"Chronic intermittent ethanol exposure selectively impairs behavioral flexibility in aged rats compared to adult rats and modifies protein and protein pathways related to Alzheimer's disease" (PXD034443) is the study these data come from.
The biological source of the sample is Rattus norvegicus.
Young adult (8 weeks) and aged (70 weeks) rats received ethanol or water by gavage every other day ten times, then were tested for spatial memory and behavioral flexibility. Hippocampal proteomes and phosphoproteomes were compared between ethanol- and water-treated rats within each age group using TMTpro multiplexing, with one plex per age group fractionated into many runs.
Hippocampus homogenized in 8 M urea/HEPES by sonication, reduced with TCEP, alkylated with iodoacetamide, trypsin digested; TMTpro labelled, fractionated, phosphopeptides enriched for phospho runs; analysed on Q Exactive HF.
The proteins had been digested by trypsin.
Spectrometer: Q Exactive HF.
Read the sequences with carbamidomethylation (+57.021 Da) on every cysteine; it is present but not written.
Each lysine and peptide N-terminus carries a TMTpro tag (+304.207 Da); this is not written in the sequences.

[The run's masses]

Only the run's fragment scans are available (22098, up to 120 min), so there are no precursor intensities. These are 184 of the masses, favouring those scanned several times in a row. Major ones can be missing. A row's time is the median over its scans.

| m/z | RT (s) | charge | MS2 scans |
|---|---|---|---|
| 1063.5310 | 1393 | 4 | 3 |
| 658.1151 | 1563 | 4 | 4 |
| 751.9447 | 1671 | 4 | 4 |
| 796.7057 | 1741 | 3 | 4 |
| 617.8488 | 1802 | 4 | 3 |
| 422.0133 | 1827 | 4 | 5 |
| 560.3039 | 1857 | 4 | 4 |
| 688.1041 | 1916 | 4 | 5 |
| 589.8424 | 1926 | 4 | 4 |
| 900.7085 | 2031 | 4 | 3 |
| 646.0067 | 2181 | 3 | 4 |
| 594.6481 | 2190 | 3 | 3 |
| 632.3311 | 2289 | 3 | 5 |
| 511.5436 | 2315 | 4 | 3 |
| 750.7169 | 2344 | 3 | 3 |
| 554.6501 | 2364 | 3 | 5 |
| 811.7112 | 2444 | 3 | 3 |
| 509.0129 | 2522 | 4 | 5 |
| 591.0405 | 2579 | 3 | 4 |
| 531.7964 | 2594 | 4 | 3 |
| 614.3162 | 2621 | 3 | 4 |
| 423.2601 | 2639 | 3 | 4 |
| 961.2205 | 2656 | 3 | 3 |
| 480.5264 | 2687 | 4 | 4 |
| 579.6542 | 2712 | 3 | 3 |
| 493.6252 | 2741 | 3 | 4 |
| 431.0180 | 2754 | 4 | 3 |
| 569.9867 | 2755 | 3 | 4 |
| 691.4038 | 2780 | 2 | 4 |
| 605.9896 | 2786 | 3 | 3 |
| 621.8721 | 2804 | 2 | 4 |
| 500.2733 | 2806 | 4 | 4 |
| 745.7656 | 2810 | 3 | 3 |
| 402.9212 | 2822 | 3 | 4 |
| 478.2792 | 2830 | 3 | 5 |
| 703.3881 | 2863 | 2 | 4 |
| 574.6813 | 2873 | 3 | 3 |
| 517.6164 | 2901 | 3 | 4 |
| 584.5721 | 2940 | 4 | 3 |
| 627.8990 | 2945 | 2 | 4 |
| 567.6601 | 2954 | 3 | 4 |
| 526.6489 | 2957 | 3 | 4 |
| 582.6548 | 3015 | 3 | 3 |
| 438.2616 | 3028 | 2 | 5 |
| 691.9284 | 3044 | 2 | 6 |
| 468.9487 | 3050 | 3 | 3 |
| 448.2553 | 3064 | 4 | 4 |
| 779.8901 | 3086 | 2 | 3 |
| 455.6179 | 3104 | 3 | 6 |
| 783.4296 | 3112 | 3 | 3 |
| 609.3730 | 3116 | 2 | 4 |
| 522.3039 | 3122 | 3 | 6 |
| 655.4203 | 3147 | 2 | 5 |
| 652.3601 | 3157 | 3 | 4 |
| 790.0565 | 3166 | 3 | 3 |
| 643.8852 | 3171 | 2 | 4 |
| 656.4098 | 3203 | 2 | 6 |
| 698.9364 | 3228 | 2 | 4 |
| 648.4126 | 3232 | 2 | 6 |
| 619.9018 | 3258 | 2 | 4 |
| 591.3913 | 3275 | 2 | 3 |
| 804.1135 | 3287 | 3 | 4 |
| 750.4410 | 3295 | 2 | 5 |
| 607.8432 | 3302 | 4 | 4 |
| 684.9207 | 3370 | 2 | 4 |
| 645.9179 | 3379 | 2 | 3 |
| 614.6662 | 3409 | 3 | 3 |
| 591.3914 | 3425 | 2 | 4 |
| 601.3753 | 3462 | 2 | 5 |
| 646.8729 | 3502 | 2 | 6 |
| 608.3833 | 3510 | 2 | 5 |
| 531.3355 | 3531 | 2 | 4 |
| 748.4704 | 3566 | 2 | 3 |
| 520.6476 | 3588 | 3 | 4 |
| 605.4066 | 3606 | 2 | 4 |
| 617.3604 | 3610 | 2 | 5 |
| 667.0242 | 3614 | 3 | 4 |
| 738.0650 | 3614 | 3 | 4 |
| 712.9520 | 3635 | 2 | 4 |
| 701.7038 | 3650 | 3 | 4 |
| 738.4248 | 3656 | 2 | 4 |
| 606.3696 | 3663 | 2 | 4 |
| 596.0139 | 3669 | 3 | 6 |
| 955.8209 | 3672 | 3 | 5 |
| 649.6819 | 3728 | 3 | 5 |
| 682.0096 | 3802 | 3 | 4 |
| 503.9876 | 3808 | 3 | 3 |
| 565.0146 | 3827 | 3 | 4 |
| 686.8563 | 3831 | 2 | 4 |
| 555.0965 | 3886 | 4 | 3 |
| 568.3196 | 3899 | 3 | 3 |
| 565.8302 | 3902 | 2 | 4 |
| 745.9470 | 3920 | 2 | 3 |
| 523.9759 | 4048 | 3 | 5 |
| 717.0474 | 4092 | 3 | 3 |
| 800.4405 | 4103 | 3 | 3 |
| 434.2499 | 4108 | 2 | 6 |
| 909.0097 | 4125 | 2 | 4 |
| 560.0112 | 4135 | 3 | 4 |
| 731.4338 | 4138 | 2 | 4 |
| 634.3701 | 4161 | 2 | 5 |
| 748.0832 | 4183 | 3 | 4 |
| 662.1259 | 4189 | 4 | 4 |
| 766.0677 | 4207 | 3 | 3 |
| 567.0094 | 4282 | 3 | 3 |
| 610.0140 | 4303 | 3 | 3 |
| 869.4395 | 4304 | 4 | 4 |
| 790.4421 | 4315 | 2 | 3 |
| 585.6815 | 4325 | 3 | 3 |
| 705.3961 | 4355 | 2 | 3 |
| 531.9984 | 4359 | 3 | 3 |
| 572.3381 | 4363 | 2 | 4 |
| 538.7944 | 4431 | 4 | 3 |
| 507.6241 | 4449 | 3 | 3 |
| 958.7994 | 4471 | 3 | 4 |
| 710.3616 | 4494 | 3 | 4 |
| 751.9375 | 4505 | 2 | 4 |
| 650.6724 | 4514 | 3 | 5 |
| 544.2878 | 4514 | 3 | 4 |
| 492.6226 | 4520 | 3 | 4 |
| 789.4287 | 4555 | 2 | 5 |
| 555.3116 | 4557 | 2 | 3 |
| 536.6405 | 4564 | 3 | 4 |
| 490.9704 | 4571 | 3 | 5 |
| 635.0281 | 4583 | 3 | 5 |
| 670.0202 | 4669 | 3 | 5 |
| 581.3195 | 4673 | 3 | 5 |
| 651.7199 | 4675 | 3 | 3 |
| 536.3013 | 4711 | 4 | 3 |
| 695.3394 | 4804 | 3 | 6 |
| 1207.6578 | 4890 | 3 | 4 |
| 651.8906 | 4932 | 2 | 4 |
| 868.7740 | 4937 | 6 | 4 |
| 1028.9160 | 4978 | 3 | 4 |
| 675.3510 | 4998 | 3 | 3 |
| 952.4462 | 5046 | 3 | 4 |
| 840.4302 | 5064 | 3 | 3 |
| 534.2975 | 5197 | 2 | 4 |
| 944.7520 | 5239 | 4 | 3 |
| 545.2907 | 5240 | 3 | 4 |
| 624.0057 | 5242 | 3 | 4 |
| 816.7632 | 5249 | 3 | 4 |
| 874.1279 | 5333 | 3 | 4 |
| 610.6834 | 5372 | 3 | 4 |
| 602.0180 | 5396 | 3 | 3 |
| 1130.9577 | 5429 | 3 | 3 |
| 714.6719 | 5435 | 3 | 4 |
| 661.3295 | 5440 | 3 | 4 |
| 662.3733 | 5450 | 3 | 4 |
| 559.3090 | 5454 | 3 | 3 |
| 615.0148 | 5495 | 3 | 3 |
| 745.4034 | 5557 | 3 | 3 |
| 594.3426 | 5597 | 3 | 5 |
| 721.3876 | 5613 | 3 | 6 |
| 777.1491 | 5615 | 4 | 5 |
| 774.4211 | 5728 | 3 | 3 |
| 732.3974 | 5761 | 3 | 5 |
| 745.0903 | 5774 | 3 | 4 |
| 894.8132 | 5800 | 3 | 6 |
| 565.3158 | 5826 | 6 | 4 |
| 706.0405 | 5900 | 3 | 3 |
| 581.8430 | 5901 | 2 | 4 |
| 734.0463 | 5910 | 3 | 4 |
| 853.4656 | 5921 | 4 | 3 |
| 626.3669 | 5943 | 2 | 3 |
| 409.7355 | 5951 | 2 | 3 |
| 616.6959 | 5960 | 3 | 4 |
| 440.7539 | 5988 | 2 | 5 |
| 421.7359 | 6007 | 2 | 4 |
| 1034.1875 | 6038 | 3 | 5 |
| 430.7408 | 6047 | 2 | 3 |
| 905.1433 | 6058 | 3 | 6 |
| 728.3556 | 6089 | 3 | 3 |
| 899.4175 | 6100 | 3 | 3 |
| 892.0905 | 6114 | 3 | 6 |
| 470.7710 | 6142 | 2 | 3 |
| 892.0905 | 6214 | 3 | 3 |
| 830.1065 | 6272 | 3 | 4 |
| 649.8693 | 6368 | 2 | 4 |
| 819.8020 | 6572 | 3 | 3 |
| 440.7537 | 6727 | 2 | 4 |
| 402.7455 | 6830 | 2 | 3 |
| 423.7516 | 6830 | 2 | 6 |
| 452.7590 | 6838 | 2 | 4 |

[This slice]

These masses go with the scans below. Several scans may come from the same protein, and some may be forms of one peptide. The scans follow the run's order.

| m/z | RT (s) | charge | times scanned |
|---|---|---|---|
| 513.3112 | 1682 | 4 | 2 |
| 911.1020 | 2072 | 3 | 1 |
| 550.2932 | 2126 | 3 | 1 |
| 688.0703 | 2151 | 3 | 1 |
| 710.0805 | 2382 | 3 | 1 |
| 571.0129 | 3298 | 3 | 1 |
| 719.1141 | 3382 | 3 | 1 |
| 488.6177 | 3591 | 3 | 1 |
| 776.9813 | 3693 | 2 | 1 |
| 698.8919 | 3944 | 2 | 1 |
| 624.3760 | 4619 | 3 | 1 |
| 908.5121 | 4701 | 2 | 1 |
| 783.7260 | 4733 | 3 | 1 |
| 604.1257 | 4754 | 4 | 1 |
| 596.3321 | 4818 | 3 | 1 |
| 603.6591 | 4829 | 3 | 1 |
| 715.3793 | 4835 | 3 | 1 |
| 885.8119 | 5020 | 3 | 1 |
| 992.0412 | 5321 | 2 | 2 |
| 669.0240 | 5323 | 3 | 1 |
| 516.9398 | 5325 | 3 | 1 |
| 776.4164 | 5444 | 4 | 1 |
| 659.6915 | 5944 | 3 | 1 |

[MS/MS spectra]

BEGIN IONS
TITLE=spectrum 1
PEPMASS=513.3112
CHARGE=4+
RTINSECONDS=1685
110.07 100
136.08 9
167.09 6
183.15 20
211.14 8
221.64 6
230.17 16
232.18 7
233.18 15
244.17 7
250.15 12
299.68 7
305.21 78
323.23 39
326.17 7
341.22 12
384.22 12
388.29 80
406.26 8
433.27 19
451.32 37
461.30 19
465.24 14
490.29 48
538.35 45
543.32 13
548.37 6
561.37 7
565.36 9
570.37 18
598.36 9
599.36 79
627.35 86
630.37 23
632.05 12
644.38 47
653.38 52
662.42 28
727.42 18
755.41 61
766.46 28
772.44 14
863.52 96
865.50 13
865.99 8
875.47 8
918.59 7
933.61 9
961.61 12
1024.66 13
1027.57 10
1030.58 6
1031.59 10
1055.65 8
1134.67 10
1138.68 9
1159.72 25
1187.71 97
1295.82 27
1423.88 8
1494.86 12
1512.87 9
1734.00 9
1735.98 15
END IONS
Top hit: QGHQKPLDSK
Probability correct: 0.99
Ions assigned:
110.07 H immonium
183.15 internal PL-CO
211.14 internal PL
305.21 cleaved tag
326.17 internal PLD
433.27 b1+
451.32 y1+
490.29 b2+
538.35 y2+
561.37 internal QK
599.36 a3+
627.35 b3+
653.38 y3+
727.42 a4+
755.41 b4+
766.46 y4+
863.52 y5+
1159.72 a5+
1187.71 b5+
1295.82 y6+
1423.88 y7+
1494.86 b8-H2O+
1512.87 b8+

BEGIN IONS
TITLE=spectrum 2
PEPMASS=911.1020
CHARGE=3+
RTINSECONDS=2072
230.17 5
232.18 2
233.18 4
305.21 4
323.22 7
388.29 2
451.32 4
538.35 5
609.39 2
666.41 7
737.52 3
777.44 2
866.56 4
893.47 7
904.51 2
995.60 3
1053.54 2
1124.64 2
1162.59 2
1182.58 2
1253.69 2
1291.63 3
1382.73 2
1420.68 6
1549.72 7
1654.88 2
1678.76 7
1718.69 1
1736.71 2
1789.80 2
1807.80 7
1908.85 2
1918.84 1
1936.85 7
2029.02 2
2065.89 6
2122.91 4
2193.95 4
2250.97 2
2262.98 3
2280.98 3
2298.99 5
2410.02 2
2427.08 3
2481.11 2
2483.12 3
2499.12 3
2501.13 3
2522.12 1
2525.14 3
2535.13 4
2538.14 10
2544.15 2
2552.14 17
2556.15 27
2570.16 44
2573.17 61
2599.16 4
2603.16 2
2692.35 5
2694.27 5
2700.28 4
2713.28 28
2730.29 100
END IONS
Top hit: no confident match

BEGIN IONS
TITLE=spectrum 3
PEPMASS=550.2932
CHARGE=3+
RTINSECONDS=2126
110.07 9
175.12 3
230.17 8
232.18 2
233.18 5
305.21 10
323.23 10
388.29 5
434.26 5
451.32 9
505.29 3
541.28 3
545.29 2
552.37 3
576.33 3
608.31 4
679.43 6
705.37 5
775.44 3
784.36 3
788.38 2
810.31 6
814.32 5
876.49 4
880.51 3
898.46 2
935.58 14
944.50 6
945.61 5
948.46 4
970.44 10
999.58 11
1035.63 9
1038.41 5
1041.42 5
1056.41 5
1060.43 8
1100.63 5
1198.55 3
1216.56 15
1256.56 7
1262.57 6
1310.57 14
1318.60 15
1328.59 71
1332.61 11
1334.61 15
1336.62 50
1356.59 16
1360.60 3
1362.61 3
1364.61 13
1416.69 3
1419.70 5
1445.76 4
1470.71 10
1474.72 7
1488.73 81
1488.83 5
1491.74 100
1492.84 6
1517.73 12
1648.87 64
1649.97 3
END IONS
Top hit: EAAEQDVEK plus a sodium ion in place of a proton (+21.982 Da), site not determined
Probability correct: 0.40
Alternative assignments: none of these 0.60
Ions assigned:
305.21 cleaved tag
434.26 b1+
451.32 y1+
505.29 b2+
576.33 b3+
608.31 y8++
679.43 y3+
705.37 b4+
944.50 y5+
970.44 b6+
1198.55 b8+
1648.87 precursor+

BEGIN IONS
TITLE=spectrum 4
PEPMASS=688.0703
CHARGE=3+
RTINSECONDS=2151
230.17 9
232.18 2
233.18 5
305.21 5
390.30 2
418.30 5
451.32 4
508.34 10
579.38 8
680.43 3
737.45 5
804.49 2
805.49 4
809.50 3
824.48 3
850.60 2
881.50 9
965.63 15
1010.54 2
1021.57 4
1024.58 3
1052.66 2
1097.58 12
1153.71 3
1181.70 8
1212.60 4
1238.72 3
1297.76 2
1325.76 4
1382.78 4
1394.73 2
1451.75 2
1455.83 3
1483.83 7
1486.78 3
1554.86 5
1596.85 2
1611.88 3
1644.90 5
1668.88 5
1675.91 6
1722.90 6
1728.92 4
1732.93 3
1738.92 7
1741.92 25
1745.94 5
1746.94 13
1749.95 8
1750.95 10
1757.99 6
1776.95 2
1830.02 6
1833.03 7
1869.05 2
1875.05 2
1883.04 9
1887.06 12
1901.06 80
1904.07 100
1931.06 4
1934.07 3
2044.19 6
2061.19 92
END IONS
Top hit: LKDSEGSGTAGK
Probability correct: 0.99
Ions assigned:
305.21 cleaved tag
390.30 a1+
418.30 b1+
451.32 y1+
508.34 y2+
579.38 y3+
680.43 y4+
737.45 y5+
824.48 y6+
850.60 b2+
881.50 y7+
965.63 b3+
1010.54 y8+
1052.66 b4+
1097.58 y9+
1153.71 a5+
1181.70 b5+
1212.60 y10+
1238.72 b6+
1297.76 a7+
1325.76 b7+
1382.78 b8+
1455.83 a9+
1483.83 b9+
1554.86 b10+
1611.88 b11+
1644.90 y11+

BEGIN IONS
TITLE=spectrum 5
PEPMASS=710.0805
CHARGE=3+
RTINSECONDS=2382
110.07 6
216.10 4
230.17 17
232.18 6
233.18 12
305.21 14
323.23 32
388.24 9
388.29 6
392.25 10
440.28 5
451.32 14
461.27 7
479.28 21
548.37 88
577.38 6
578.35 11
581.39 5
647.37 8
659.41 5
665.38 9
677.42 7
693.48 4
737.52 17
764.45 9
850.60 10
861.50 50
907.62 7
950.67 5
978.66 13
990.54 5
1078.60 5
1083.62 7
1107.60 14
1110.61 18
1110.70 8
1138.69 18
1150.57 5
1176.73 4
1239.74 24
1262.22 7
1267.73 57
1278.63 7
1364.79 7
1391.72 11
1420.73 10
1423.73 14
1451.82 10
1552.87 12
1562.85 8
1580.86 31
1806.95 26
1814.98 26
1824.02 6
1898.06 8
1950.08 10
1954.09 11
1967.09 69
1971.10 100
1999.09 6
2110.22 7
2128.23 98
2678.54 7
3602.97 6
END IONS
Top hit: KIGACEPSEPK
Probability correct: 0.99
Ions assigned:
305.21 cleaved tag
451.32 y1+
548.37 y2+
659.41 y3-H2O+
677.42 y3+
737.52 b1+
764.45 y4+
850.60 b2+
861.50 y5+
907.62 b3+
950.67 a4+
978.66 b4+
990.54 y6+
1110.70 a5+
1138.69 b5+
1150.57 y7+
1239.74 a6+
1267.73 b6+
1278.63 y9+
1364.79 b7+
1391.72 y10+
1451.82 b8+
1552.87 a9+
1562.85 b9-H2O+
1580.86 b9+
2128.23 precursor+

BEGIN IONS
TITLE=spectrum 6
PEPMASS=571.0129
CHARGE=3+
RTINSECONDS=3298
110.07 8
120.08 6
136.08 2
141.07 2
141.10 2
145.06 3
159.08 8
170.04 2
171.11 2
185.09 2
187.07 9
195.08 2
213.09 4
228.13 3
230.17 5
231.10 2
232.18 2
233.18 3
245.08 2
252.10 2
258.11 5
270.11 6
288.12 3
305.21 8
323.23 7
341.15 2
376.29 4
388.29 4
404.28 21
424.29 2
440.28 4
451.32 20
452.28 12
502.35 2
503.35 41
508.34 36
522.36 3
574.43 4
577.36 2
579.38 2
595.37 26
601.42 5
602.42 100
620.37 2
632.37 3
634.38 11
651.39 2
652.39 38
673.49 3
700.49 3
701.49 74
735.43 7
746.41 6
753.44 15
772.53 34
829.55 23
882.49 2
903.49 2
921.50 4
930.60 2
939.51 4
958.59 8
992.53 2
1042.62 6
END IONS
Top hit: VVVVAGETGSGK
Probability correct: 0.99
Ions assigned:
141.07 internal TG-H2O
145.06 internal GS
159.08 internal TG
171.11 internal VA
187.07 internal GE
213.09 internal ET-H2O
228.13 internal VAG
231.10 internal ET
258.11 internal AGE
270.11 internal GET-H2O
288.12 internal GET
305.21 cleaved tag
376.29 a1+
404.28 b1+
451.32 y1+
503.35 b2+
508.34 y2+
574.43 a3+
577.36 y3-H2O+
595.37 y3+
602.42 b3+
634.38 y4-H2O+
652.39 y4+
673.49 a4+
701.49 b4+
735.43 y5-H2O+
753.44 y5+
772.53 b5+
829.55 b6+
882.49 y6+
921.50 y7-H2O+
930.60 a7+
939.51 y7+
958.59 b7+
992.53 y8-H2O+

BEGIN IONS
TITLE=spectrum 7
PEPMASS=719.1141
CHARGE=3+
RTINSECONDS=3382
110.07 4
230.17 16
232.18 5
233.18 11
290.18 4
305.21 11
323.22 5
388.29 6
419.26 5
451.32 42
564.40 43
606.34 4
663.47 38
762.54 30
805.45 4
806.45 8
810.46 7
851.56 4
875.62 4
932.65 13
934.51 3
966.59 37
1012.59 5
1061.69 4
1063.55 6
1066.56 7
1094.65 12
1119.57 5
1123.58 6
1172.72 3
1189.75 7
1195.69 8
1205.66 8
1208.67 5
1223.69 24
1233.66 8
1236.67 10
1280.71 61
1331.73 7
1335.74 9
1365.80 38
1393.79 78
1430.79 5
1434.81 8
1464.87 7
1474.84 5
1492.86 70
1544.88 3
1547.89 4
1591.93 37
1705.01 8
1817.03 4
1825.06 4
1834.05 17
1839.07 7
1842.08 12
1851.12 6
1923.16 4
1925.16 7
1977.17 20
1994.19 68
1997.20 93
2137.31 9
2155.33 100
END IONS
Top hit: NKDQEGIVVLK
Probability correct: 0.99
Ions assigned:
305.21 cleaved tag
419.26 b1+
451.32 y1+
564.40 y2+
663.47 y3+
762.54 y4+
851.56 b2+
875.62 y5+
932.65 y6+
966.59 b3+
1061.69 y7+
1094.65 b4+
1172.72 y8-NH3+
1189.75 y8+
1195.69 a5+
1223.69 b5+
1280.71 b6+
1365.80 a7+
1393.79 b7+
1464.87 a8+
1474.84 b8-H2O+
1492.86 b8+
1591.93 b9+
1705.01 b10+
2155.33 precursor+

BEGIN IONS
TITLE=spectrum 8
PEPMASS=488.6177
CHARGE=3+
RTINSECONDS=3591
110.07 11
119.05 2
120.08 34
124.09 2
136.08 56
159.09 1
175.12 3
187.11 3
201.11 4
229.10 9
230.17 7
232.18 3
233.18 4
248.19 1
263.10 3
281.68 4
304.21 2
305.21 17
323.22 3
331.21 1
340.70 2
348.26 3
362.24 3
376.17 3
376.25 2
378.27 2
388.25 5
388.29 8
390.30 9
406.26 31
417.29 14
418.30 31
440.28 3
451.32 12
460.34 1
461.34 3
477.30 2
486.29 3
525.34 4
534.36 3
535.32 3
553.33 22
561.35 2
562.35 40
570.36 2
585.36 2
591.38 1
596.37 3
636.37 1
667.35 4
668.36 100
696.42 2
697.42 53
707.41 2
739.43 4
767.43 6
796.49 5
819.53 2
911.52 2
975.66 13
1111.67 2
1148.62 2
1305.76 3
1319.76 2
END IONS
Top hit: TFDVYT[Dehydrated]K
Probability correct: 0.90
Ions assigned:
120.08 F immonium
136.08 Y immonium
263.10 internal FD
305.21 cleaved tag
340.70 y3-NH3++
378.27 a1+
406.26 b1+
451.32 y1+
525.34 a2+
534.36 y2+
535.32 b2-H2O+
553.33 b2+
668.36 b3+
697.42 y3+
739.43 a4+
767.43 b4+
796.49 y4+
911.52 y5+

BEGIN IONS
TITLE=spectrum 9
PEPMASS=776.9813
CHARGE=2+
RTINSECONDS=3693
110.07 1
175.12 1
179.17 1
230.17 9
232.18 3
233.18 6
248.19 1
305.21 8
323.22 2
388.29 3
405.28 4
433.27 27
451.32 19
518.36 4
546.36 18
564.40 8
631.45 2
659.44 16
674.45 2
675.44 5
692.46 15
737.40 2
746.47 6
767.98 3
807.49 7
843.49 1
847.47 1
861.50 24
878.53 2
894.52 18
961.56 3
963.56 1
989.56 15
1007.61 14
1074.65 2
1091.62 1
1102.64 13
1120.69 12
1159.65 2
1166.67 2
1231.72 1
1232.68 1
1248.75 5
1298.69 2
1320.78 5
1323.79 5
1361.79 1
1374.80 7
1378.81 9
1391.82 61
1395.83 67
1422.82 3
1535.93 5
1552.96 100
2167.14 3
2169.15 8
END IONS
Top hit: QILSDQLK
Probability correct: 0.99
Ions assigned:
305.21 cleaved tag
405.28 a1+
433.27 b1+
451.32 y1+
518.36 a2+
546.36 b2+
564.40 y2+
631.45 a3+
659.44 b3+
674.45 y3-H2O+
675.44 y3-NH3+
692.46 y3+
746.47 b4+
767.98 precursor-H2O++
807.49 y4+
843.49 b5-H2O+
861.50 b5+
894.52 y5+
961.56 a6+
989.56 b6+
1007.61 y6+
1074.65 a7+
1102.64 b7+
1120.69 y7+
1552.96 precursor+

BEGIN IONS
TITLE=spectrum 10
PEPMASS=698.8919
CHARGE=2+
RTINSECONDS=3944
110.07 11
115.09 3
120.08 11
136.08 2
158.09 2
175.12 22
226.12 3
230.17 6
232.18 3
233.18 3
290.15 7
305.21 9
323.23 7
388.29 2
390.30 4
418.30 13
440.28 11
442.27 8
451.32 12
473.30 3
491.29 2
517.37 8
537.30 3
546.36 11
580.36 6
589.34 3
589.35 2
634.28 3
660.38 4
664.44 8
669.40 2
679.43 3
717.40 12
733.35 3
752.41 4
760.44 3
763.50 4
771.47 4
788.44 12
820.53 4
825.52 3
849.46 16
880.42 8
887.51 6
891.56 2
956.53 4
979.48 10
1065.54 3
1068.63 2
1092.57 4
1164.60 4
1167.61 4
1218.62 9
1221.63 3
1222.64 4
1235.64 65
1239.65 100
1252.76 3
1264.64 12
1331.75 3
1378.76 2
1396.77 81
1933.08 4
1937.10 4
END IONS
Top hit: LVFVGASEDR
Probability correct: 0.99
Ions assigned:
120.08 F immonium
158.09 y1-NH3+
175.12 y1+
290.15 y2+
305.21 cleaved tag
390.30 a1+
418.30 b1+
517.37 b2+
634.28 y6+
664.44 b3+
733.35 y7+
763.50 b4+
820.53 b5+
880.42 y8+
891.56 b6+
979.48 y9+
1396.77 precursor+

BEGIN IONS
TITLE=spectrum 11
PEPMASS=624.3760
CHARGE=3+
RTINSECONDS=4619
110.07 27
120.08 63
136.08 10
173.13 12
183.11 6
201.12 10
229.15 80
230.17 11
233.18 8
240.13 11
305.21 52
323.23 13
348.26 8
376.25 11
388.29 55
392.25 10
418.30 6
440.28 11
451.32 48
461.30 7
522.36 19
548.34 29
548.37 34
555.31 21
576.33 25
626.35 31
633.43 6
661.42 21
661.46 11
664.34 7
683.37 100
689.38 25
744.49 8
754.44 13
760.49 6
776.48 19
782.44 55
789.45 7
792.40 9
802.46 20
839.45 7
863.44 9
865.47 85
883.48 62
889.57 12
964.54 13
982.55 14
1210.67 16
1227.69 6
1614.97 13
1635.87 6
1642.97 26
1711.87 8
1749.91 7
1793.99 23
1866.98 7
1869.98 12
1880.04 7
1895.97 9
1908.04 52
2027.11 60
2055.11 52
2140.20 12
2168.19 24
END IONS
Top hit: SYAGVTVIDKPL
Probability correct: 0.99
Ions assigned:
136.08 Y immonium
229.15 y2+
305.21 cleaved tag
392.25 b1+
555.31 b2+
626.35 b3+
661.42 internal IDK
661.46 y3+
683.37 b4+
754.44 a5+
760.49 internal VIDK
776.48 y4+
782.44 b5+
865.47 b6-H2O+
883.48 b6+
889.57 y5+
964.54 b7-H2O+
982.55 b7+
1210.67 b9+
1614.97 a10+
1642.97 b10+

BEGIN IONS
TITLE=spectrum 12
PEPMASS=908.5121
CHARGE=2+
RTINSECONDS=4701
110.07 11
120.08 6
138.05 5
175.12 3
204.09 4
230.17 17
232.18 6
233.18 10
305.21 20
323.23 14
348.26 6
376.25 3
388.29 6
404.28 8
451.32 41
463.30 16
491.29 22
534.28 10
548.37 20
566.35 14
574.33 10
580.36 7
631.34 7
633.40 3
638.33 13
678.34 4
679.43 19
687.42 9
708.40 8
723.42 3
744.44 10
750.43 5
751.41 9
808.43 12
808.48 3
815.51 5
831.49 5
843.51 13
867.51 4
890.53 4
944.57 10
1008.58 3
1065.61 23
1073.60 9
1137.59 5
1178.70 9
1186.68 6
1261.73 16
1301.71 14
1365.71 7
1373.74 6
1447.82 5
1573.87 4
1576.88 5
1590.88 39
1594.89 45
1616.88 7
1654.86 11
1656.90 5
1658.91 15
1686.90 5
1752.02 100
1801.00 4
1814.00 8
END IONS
Top hit: WM[Oxidation]IGVTEIDK
Probability correct: 0.99
Ions assigned:
305.21 cleaved tag
451.32 y1+
463.30 a1+
491.29 b1+
566.35 y2+
574.33 b2-CH4SO+
638.33 b2+
679.43 y3+
687.42 b3-CH4SO+
723.42 a3+
744.44 b4-CH4SO+
751.41 b3+
843.51 b5-CH4SO+
1008.58 y6+
1065.61 y7+
1073.60 b7-CH4SO+
1137.59 b7+
1178.70 y8+
1186.68 b8-CH4SO+
1261.73 y9-CH4SO+
1301.71 b9-CH4SO+
1365.71 b9+

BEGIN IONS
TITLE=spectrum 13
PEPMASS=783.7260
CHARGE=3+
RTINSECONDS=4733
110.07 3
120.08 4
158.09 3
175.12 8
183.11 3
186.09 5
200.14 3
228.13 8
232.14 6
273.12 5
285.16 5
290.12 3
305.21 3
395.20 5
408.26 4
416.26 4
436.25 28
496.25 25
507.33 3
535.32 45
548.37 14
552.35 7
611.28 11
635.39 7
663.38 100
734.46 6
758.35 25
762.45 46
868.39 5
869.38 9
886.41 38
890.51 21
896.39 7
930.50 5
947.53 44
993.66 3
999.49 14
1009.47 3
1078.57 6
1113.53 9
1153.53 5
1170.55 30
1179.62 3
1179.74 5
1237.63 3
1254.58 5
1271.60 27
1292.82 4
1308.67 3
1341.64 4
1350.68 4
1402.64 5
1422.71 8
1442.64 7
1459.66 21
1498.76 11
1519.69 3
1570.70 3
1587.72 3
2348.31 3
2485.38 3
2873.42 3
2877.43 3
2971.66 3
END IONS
Top hit: MVQVQGMTGNIQFDTYGR
Probability correct: 0.99
Ions assigned:
120.08 F immonium
158.09 y1-NH3+
175.12 y1+
186.09 internal QG
200.14 internal VQ-CO
228.13 internal VQ
232.14 y2+
273.12 internal TGN
285.16 internal VQG
290.12 internal GMT
305.21 cleaved tag
395.20 y3+
408.26 a1+
436.25 b1+
496.25 y4+
507.33 a2+
535.32 b2+
611.28 y5+
635.39 a3+
663.38 b3+
734.46 a4+
758.35 y6+
762.45 b4+
868.39 y7-H2O+
869.38 y7-NH3+
886.41 y7+
890.51 b5+
930.50 b6-NH3+
947.53 b6+
999.49 y8+
1078.57 b7+
1113.53 y9+
1153.53 y10-NH3+
1170.55 y10+
1179.62 b8+
1254.58 y11-NH3+
1271.60 y11+
1350.68 b10+
1402.64 y12+
1442.64 y13-NH3+
1459.66 y13+
1570.70 y14-NH3+
1587.72 y14+

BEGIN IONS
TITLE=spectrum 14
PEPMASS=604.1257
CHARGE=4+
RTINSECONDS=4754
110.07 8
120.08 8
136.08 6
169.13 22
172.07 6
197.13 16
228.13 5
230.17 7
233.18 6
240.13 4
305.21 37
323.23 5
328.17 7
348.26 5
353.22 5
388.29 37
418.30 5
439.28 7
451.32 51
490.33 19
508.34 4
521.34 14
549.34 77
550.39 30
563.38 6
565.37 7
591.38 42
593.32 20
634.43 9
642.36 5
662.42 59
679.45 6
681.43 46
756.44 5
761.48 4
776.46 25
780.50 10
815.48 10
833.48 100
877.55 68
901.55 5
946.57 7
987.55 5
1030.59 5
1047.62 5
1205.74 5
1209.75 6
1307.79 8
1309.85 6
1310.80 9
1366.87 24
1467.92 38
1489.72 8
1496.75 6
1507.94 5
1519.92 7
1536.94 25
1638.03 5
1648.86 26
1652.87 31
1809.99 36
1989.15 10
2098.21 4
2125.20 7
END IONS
Top hit: PFLNGLTGKPVMVK
Probability correct: 0.99
Ions assigned:
120.08 F immonium
169.13 internal PV-CO
172.07 internal NG
197.13 internal PV
228.13 internal LN
305.21 cleaved tag
328.17 internal PVM
439.28 y5++
451.32 y1+
490.33 internal GK
521.34 a2+
549.34 b2+
550.39 y2+
591.38 internal TGK
634.43 a3+
662.42 b3+
681.43 y3+
776.46 b4+
780.50 y4+
815.48 b5-H2O+
833.48 b5+
877.55 y5+
946.57 b6+
1030.59 b7-NH3+
1047.62 b7+
1309.85 y6+
1366.87 y7+
1467.92 y8+
1519.92 b9-NH3+
1536.94 b9+
1638.03 y10+

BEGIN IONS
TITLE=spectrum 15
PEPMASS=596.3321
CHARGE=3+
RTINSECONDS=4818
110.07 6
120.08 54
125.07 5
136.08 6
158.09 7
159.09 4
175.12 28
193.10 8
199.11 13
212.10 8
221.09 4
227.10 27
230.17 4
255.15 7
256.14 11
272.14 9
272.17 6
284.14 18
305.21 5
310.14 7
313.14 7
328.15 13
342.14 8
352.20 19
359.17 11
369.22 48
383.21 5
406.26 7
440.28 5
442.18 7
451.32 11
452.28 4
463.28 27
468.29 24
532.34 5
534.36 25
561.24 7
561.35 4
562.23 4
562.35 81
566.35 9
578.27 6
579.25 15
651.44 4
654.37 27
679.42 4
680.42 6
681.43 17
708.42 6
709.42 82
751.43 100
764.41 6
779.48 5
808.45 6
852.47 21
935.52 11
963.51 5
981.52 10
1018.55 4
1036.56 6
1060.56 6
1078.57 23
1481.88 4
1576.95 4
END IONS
Top hit: TGVFPETPWVPPR
Probability correct: 0.99
Ions assigned:
120.08 F immonium
158.09 y1-NH3+
159.09 W immonium
175.12 y1+
199.11 internal TP
227.10 internal PE
255.15 y2-NH3+
256.14 internal PW-CO
272.17 y2+
284.14 internal PW
305.21 cleaved tag
310.14 internal PET-H2O
328.15 internal PET
352.20 y3-NH3+
369.22 y3+
383.21 internal PWV
406.26 b1+
463.28 b2+
468.29 y4+
534.36 a3+
562.35 b3+
654.37 y5+
681.43 a4+
709.42 b4+
751.43 y6+
852.47 y7+
935.52 b6+
963.51 y8-H2O+
981.52 y8+
1018.55 b7-H2O+
1036.56 b7+
1060.56 y9-H2O+
1078.57 y9+

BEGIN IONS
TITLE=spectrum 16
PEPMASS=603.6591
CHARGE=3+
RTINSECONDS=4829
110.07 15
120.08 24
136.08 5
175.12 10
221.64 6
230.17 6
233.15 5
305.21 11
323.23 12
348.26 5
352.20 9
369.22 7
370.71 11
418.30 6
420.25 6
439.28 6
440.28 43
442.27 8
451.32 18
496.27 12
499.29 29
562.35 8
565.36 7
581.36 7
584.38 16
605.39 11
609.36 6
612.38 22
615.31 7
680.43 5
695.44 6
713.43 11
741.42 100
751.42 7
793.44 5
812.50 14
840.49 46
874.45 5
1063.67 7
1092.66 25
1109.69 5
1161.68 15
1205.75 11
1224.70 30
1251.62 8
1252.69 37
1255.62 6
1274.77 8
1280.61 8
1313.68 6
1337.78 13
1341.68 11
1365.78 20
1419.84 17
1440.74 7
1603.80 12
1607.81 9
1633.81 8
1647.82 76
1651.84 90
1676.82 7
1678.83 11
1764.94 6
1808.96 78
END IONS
Top hit: no reliable match

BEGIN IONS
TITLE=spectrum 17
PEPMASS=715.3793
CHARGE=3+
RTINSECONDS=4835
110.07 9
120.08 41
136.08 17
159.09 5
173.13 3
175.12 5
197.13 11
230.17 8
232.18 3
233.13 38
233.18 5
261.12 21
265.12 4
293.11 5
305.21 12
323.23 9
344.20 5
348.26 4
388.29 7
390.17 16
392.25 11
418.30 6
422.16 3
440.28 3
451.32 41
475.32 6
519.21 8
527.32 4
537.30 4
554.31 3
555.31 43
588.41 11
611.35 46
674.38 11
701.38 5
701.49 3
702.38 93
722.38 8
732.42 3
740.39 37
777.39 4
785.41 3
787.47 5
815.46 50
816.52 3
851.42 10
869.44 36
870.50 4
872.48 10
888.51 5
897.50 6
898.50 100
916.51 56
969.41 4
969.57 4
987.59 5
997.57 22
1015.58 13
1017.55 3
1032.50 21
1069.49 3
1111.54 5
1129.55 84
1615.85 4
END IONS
Top hit: SYFLTVPYEECK
Probability correct: 0.99
Ions assigned:
120.08 F immonium
136.08 Y immonium
197.13 internal VP
233.13 internal PY-CO
261.12 internal PY
265.12 internal YE-CO
293.11 internal YE
305.21 cleaved tag
390.17 internal PYE
392.25 b1+
422.16 internal YEE
451.32 y1+
519.21 internal PYEE
527.32 a2+
537.30 b2-H2O+
555.31 b2+
611.35 y2+
674.38 a3+
702.38 b3+
722.38 y3-H2O+
740.39 y3+
787.47 a4+
815.46 b4+
851.42 y4-H2O+
869.44 y4+
888.51 a5+
898.50 b5-H2O+
916.51 b5+
987.59 a6+
997.57 b6-H2O+
1015.58 b6+
1032.50 y5+
1111.54 y6-H2O+
1129.55 y6+

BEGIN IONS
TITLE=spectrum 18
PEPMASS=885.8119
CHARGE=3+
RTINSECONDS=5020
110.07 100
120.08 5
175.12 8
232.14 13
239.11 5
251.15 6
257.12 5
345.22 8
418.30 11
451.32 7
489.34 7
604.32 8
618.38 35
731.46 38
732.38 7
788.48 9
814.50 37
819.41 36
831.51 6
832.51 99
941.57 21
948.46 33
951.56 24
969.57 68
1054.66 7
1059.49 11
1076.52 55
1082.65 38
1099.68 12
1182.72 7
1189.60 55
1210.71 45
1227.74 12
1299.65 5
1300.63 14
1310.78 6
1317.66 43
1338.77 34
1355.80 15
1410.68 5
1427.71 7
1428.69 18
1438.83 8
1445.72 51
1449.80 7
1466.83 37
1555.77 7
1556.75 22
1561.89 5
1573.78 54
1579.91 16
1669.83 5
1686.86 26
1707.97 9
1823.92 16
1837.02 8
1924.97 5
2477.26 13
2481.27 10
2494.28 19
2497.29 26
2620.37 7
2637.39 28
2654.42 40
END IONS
Top hit: IAEITHLQQQLQESQQMLGR
Probability correct: 0.99
Ions assigned:
110.07 H immonium
175.12 y1+
232.14 y2+
239.11 internal TH
251.15 internal HL
257.12 internal QQ
345.22 y3+
418.30 b1+
489.34 b2+
604.32 y5+
618.38 b3+
731.46 b4+
732.38 y6+
814.50 b5-H2O+
819.41 y7+
832.51 b5+
941.57 a6+
948.46 y8+
951.56 b6-H2O+
969.57 b6+
1054.66 a7+
1059.49 y9-NH3+
1076.52 y9+
1082.65 b7+
1182.72 a8+
1189.60 y10+
1210.71 b8+
1299.65 y11-H2O+
1300.63 y11-NH3+
1310.78 a9+
1317.66 y11+
1338.77 b9+
1427.71 y12-H2O+
1428.69 y12-NH3+
1438.83 a10+
1445.72 y12+
1449.80 b10-NH3+
1466.83 b10+
1555.77 y13-H2O+
1556.75 y13-NH3+
1573.78 y13+
1579.91 b11+
1669.83 y14-NH3+
1686.86 y14+
1707.97 b12+
1823.92 y15+
1837.02 b13+
1924.97 y16+

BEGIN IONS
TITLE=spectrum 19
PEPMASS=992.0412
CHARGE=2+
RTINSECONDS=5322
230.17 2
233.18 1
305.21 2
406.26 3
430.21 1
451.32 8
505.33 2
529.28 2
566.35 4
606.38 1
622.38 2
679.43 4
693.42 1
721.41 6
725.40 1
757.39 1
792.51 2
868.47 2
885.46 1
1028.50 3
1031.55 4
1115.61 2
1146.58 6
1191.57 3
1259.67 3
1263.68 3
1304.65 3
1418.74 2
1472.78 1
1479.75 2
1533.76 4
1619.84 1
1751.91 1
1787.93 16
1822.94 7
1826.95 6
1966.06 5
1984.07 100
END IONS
Top hit: TVTDFCYLLDK
Probability correct: 0.99
Ions assigned:
305.21 cleaved tag
406.26 b1+
451.32 y1+
505.33 b2+
566.35 y2+
606.38 b3+
679.43 y3+
721.41 b4+
792.51 y4+
868.47 b5+
1028.50 b6+
1115.61 y6+
1191.57 b7+
1304.65 b8+

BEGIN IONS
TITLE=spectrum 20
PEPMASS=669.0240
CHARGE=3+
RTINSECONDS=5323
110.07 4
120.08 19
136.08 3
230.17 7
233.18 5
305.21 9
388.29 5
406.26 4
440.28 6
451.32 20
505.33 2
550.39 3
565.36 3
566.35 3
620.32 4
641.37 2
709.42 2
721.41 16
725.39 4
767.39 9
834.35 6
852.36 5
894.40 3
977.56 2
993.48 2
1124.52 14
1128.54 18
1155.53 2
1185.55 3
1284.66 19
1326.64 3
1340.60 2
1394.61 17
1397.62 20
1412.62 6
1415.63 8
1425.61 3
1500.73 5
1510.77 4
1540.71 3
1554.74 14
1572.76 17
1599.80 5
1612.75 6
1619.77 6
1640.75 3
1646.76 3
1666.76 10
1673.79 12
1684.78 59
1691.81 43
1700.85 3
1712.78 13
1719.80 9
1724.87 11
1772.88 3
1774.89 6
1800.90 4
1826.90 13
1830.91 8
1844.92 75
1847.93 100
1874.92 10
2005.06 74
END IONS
Top hit: unidentified

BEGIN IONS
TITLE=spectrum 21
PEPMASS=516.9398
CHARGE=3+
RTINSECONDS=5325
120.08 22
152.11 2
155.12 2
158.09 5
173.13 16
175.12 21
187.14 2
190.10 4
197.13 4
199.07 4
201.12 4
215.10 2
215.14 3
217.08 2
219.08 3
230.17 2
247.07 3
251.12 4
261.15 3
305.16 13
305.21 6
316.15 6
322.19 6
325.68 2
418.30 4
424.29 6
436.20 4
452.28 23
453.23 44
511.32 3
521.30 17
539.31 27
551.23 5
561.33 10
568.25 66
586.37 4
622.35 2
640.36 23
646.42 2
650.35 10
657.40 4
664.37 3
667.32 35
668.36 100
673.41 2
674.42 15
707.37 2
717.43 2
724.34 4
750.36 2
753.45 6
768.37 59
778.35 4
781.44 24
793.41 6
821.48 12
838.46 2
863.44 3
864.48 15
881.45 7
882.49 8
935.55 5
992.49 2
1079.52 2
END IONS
Top hit: FSELTVDMFR
Probability correct: 0.99
Ions assigned:
120.08 F immonium
158.09 y1-NH3+
173.13 internal TV-CO
175.12 y1+
187.14 internal LT-CO
197.13 internal LT-H2O
199.07 internal SE-H2O
201.12 internal TV
215.10 internal VD
215.14 internal LT
217.08 internal SE
219.08 internal DM-CO
247.07 internal DM
305.16 y2-NH3+
305.21 cleaved tag
316.15 internal TVD
322.19 y2+
424.29 a1+
436.20 y3-NH3+
452.28 b1+
453.23 y3+
511.32 a2+
521.30 b2-H2O+
539.31 b2+
551.23 y4-NH3+
568.25 y4+
640.36 a3+
650.35 b3-H2O+
667.32 y5+
668.36 b3+
750.36 y6-H2O+
753.45 a4+
768.37 y6+
781.44 b4+
863.44 y7-H2O+
864.48 b5-H2O+
881.45 y7+
882.49 b5+
992.49 y8-H2O+
1079.52 y9-H2O+

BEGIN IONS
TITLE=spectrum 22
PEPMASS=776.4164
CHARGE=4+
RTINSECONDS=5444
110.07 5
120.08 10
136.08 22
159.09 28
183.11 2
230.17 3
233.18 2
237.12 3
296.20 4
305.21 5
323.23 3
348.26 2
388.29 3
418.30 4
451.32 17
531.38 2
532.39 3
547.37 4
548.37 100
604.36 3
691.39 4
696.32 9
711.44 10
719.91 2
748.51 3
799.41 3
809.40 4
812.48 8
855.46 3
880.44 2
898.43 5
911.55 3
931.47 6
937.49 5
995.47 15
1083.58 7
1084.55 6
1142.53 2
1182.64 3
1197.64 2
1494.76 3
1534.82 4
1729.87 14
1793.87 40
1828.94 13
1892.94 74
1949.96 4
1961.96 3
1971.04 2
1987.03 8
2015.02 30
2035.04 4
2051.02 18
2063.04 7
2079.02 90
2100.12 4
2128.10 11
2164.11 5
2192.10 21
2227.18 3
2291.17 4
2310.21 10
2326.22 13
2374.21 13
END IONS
Top hit: M[Oxidation]EDIADFPVRPSDVWIVTYPK
Probability correct: 0.99
Ions assigned:
120.08 F immonium
136.08 Y immonium
159.09 W immonium
305.21 cleaved tag
451.32 y1+
548.37 y2+
696.32 b3+
711.44 y3+
809.40 b4+
812.48 y4+
880.44 b5+
911.55 y5+
931.47 b6-CH4SO+
995.47 b6+
1142.53 b7+
1494.76 b10+
1729.87 b13-CH4SO+
1793.87 b13+
1828.94 b14-CH4SO+
1892.94 b14+
2015.02 b15-CH4SO+
2051.02 a15+
2079.02 b15+
2128.10 b16-CH4SO+
2164.11 a16+
2192.10 b16+
2227.18 b17-CH4SO+
2291.17 b17+
2374.21 b18-H2O+

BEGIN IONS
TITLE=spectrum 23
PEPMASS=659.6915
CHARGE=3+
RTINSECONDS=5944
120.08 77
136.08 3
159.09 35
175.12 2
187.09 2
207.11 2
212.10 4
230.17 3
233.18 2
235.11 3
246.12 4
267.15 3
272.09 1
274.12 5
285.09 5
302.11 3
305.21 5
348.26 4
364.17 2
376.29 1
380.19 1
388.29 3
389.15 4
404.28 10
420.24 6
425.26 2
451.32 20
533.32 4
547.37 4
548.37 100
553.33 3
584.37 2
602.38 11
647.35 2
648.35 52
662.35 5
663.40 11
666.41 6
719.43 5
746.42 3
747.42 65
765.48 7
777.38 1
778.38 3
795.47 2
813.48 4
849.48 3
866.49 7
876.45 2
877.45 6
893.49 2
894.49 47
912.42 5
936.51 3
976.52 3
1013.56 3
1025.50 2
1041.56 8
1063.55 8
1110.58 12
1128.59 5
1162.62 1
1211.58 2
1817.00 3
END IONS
Top hit: DLDVFFSWDPK
Probability correct: 0.99
Ions assigned:
120.08 F immonium
159.09 W immonium
207.11 internal FS-CO
235.11 internal FS
246.12 internal SW-CO
274.12 internal SW
302.11 internal WD
305.21 cleaved tag
389.15 internal SWD
420.24 b1+
451.32 y1+
533.32 b2+
548.37 y2+
648.35 b3+
663.40 y3+
719.43 a4+
747.42 b4+
849.48 y4+
866.49 a5+
894.49 b5+
936.51 y5+
1013.56 a6+
1041.56 b6+
1110.58 b7-H2O+
1128.59 b7+

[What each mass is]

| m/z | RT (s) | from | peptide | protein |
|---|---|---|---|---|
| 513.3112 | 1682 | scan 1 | QGHQKPLDSK | Klhl2 |
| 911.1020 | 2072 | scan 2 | not assigned | - |
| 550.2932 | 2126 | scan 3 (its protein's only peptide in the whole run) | EAAEQDVEK with a sodium ion in place of a proton (+21.982 Da); the site is not settled (only a guess) | Rpl13, if the peptide is right (rests on one peptide) |
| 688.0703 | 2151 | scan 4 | LKDSEGSGTAGK | Itsn1 |
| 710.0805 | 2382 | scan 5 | KIGACEPSEPK | Dhx29 |
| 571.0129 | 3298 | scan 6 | VVVVAGETGSGK | Dhx29 |
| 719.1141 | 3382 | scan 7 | NKDQEGIVVLK | Itsn1 |
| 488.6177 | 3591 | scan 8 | TFDVYT[Dehydrated]K | Scai |
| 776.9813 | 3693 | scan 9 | QILSDQLK | Itsn1 |
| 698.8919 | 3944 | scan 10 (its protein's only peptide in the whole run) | LVFVGASEDR | Pex6 (rests on one peptide) |
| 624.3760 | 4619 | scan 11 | SYAGVTVIDKPL | Klhl2 |
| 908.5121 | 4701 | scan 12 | WM[Oxidation]IGVTEIDK | Agpat4 |
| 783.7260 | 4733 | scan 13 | MVQVQGMTGNIQFDTYGR | Gria3 |
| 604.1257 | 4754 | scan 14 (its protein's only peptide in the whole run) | PFLNGLTGKPVMVK | Snrpf (rests on one peptide) |
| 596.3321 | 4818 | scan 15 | TGVFPETPWVPPR | Agpat4 |
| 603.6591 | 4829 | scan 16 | not assigned | - |
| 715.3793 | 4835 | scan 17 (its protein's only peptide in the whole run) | SYFLTVPYEECK | Nmrk1 (rests on one peptide) |
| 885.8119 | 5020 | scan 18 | IAEITHLQQQLQESQQMLGR | Itsn1 |
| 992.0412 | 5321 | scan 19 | TVTDFCYLLDK | Scai |
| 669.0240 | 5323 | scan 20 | not assigned | - |
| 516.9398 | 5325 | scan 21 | FSELTVDMFR | Scai |
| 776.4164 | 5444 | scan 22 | M[Oxidation]EDIADFPVRPSDVWIVTYPK | Sult4a1 |
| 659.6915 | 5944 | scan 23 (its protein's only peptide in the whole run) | DLDVFFSWDPK | Naa25 (rests on one peptide) |

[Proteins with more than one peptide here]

- Scans 1 and 11: 2 peptides of Kelch-like protein 2 (Klhl2, F1LZF0). These scans cover residues 13-22 and 582-593 of its 593 residues.
- Scans 4, 7, 9 and 18: 4 peptides of Intersectin-1 (Itsn1, Q9WVE9). These scans cover residues 461-471, 520-539, 545-552 and 1049-1060 of its 1713 residues.
- Scans 5 and 6: 2 peptides of ATP-dependent RNA helicase DHX29 (Dhx29, D3ZHW0). These scans cover residues 590-601 and 1055-1065 of its 1366 residues.
- Scans 8, 19 and 21: 3 peptides of Protein SCAI (Scai, A0A8I6GB80). These scans cover residues 59-69, 95-101 and 291-300 of its 607 residues.
- Scans 12 and 15: 2 peptides of 1-acyl-sn-glycerol-3-phosphate acyltransferase delta (Agpat4, Q924S1). These scans cover residues 291-303 and 354-363 of its 378 residues.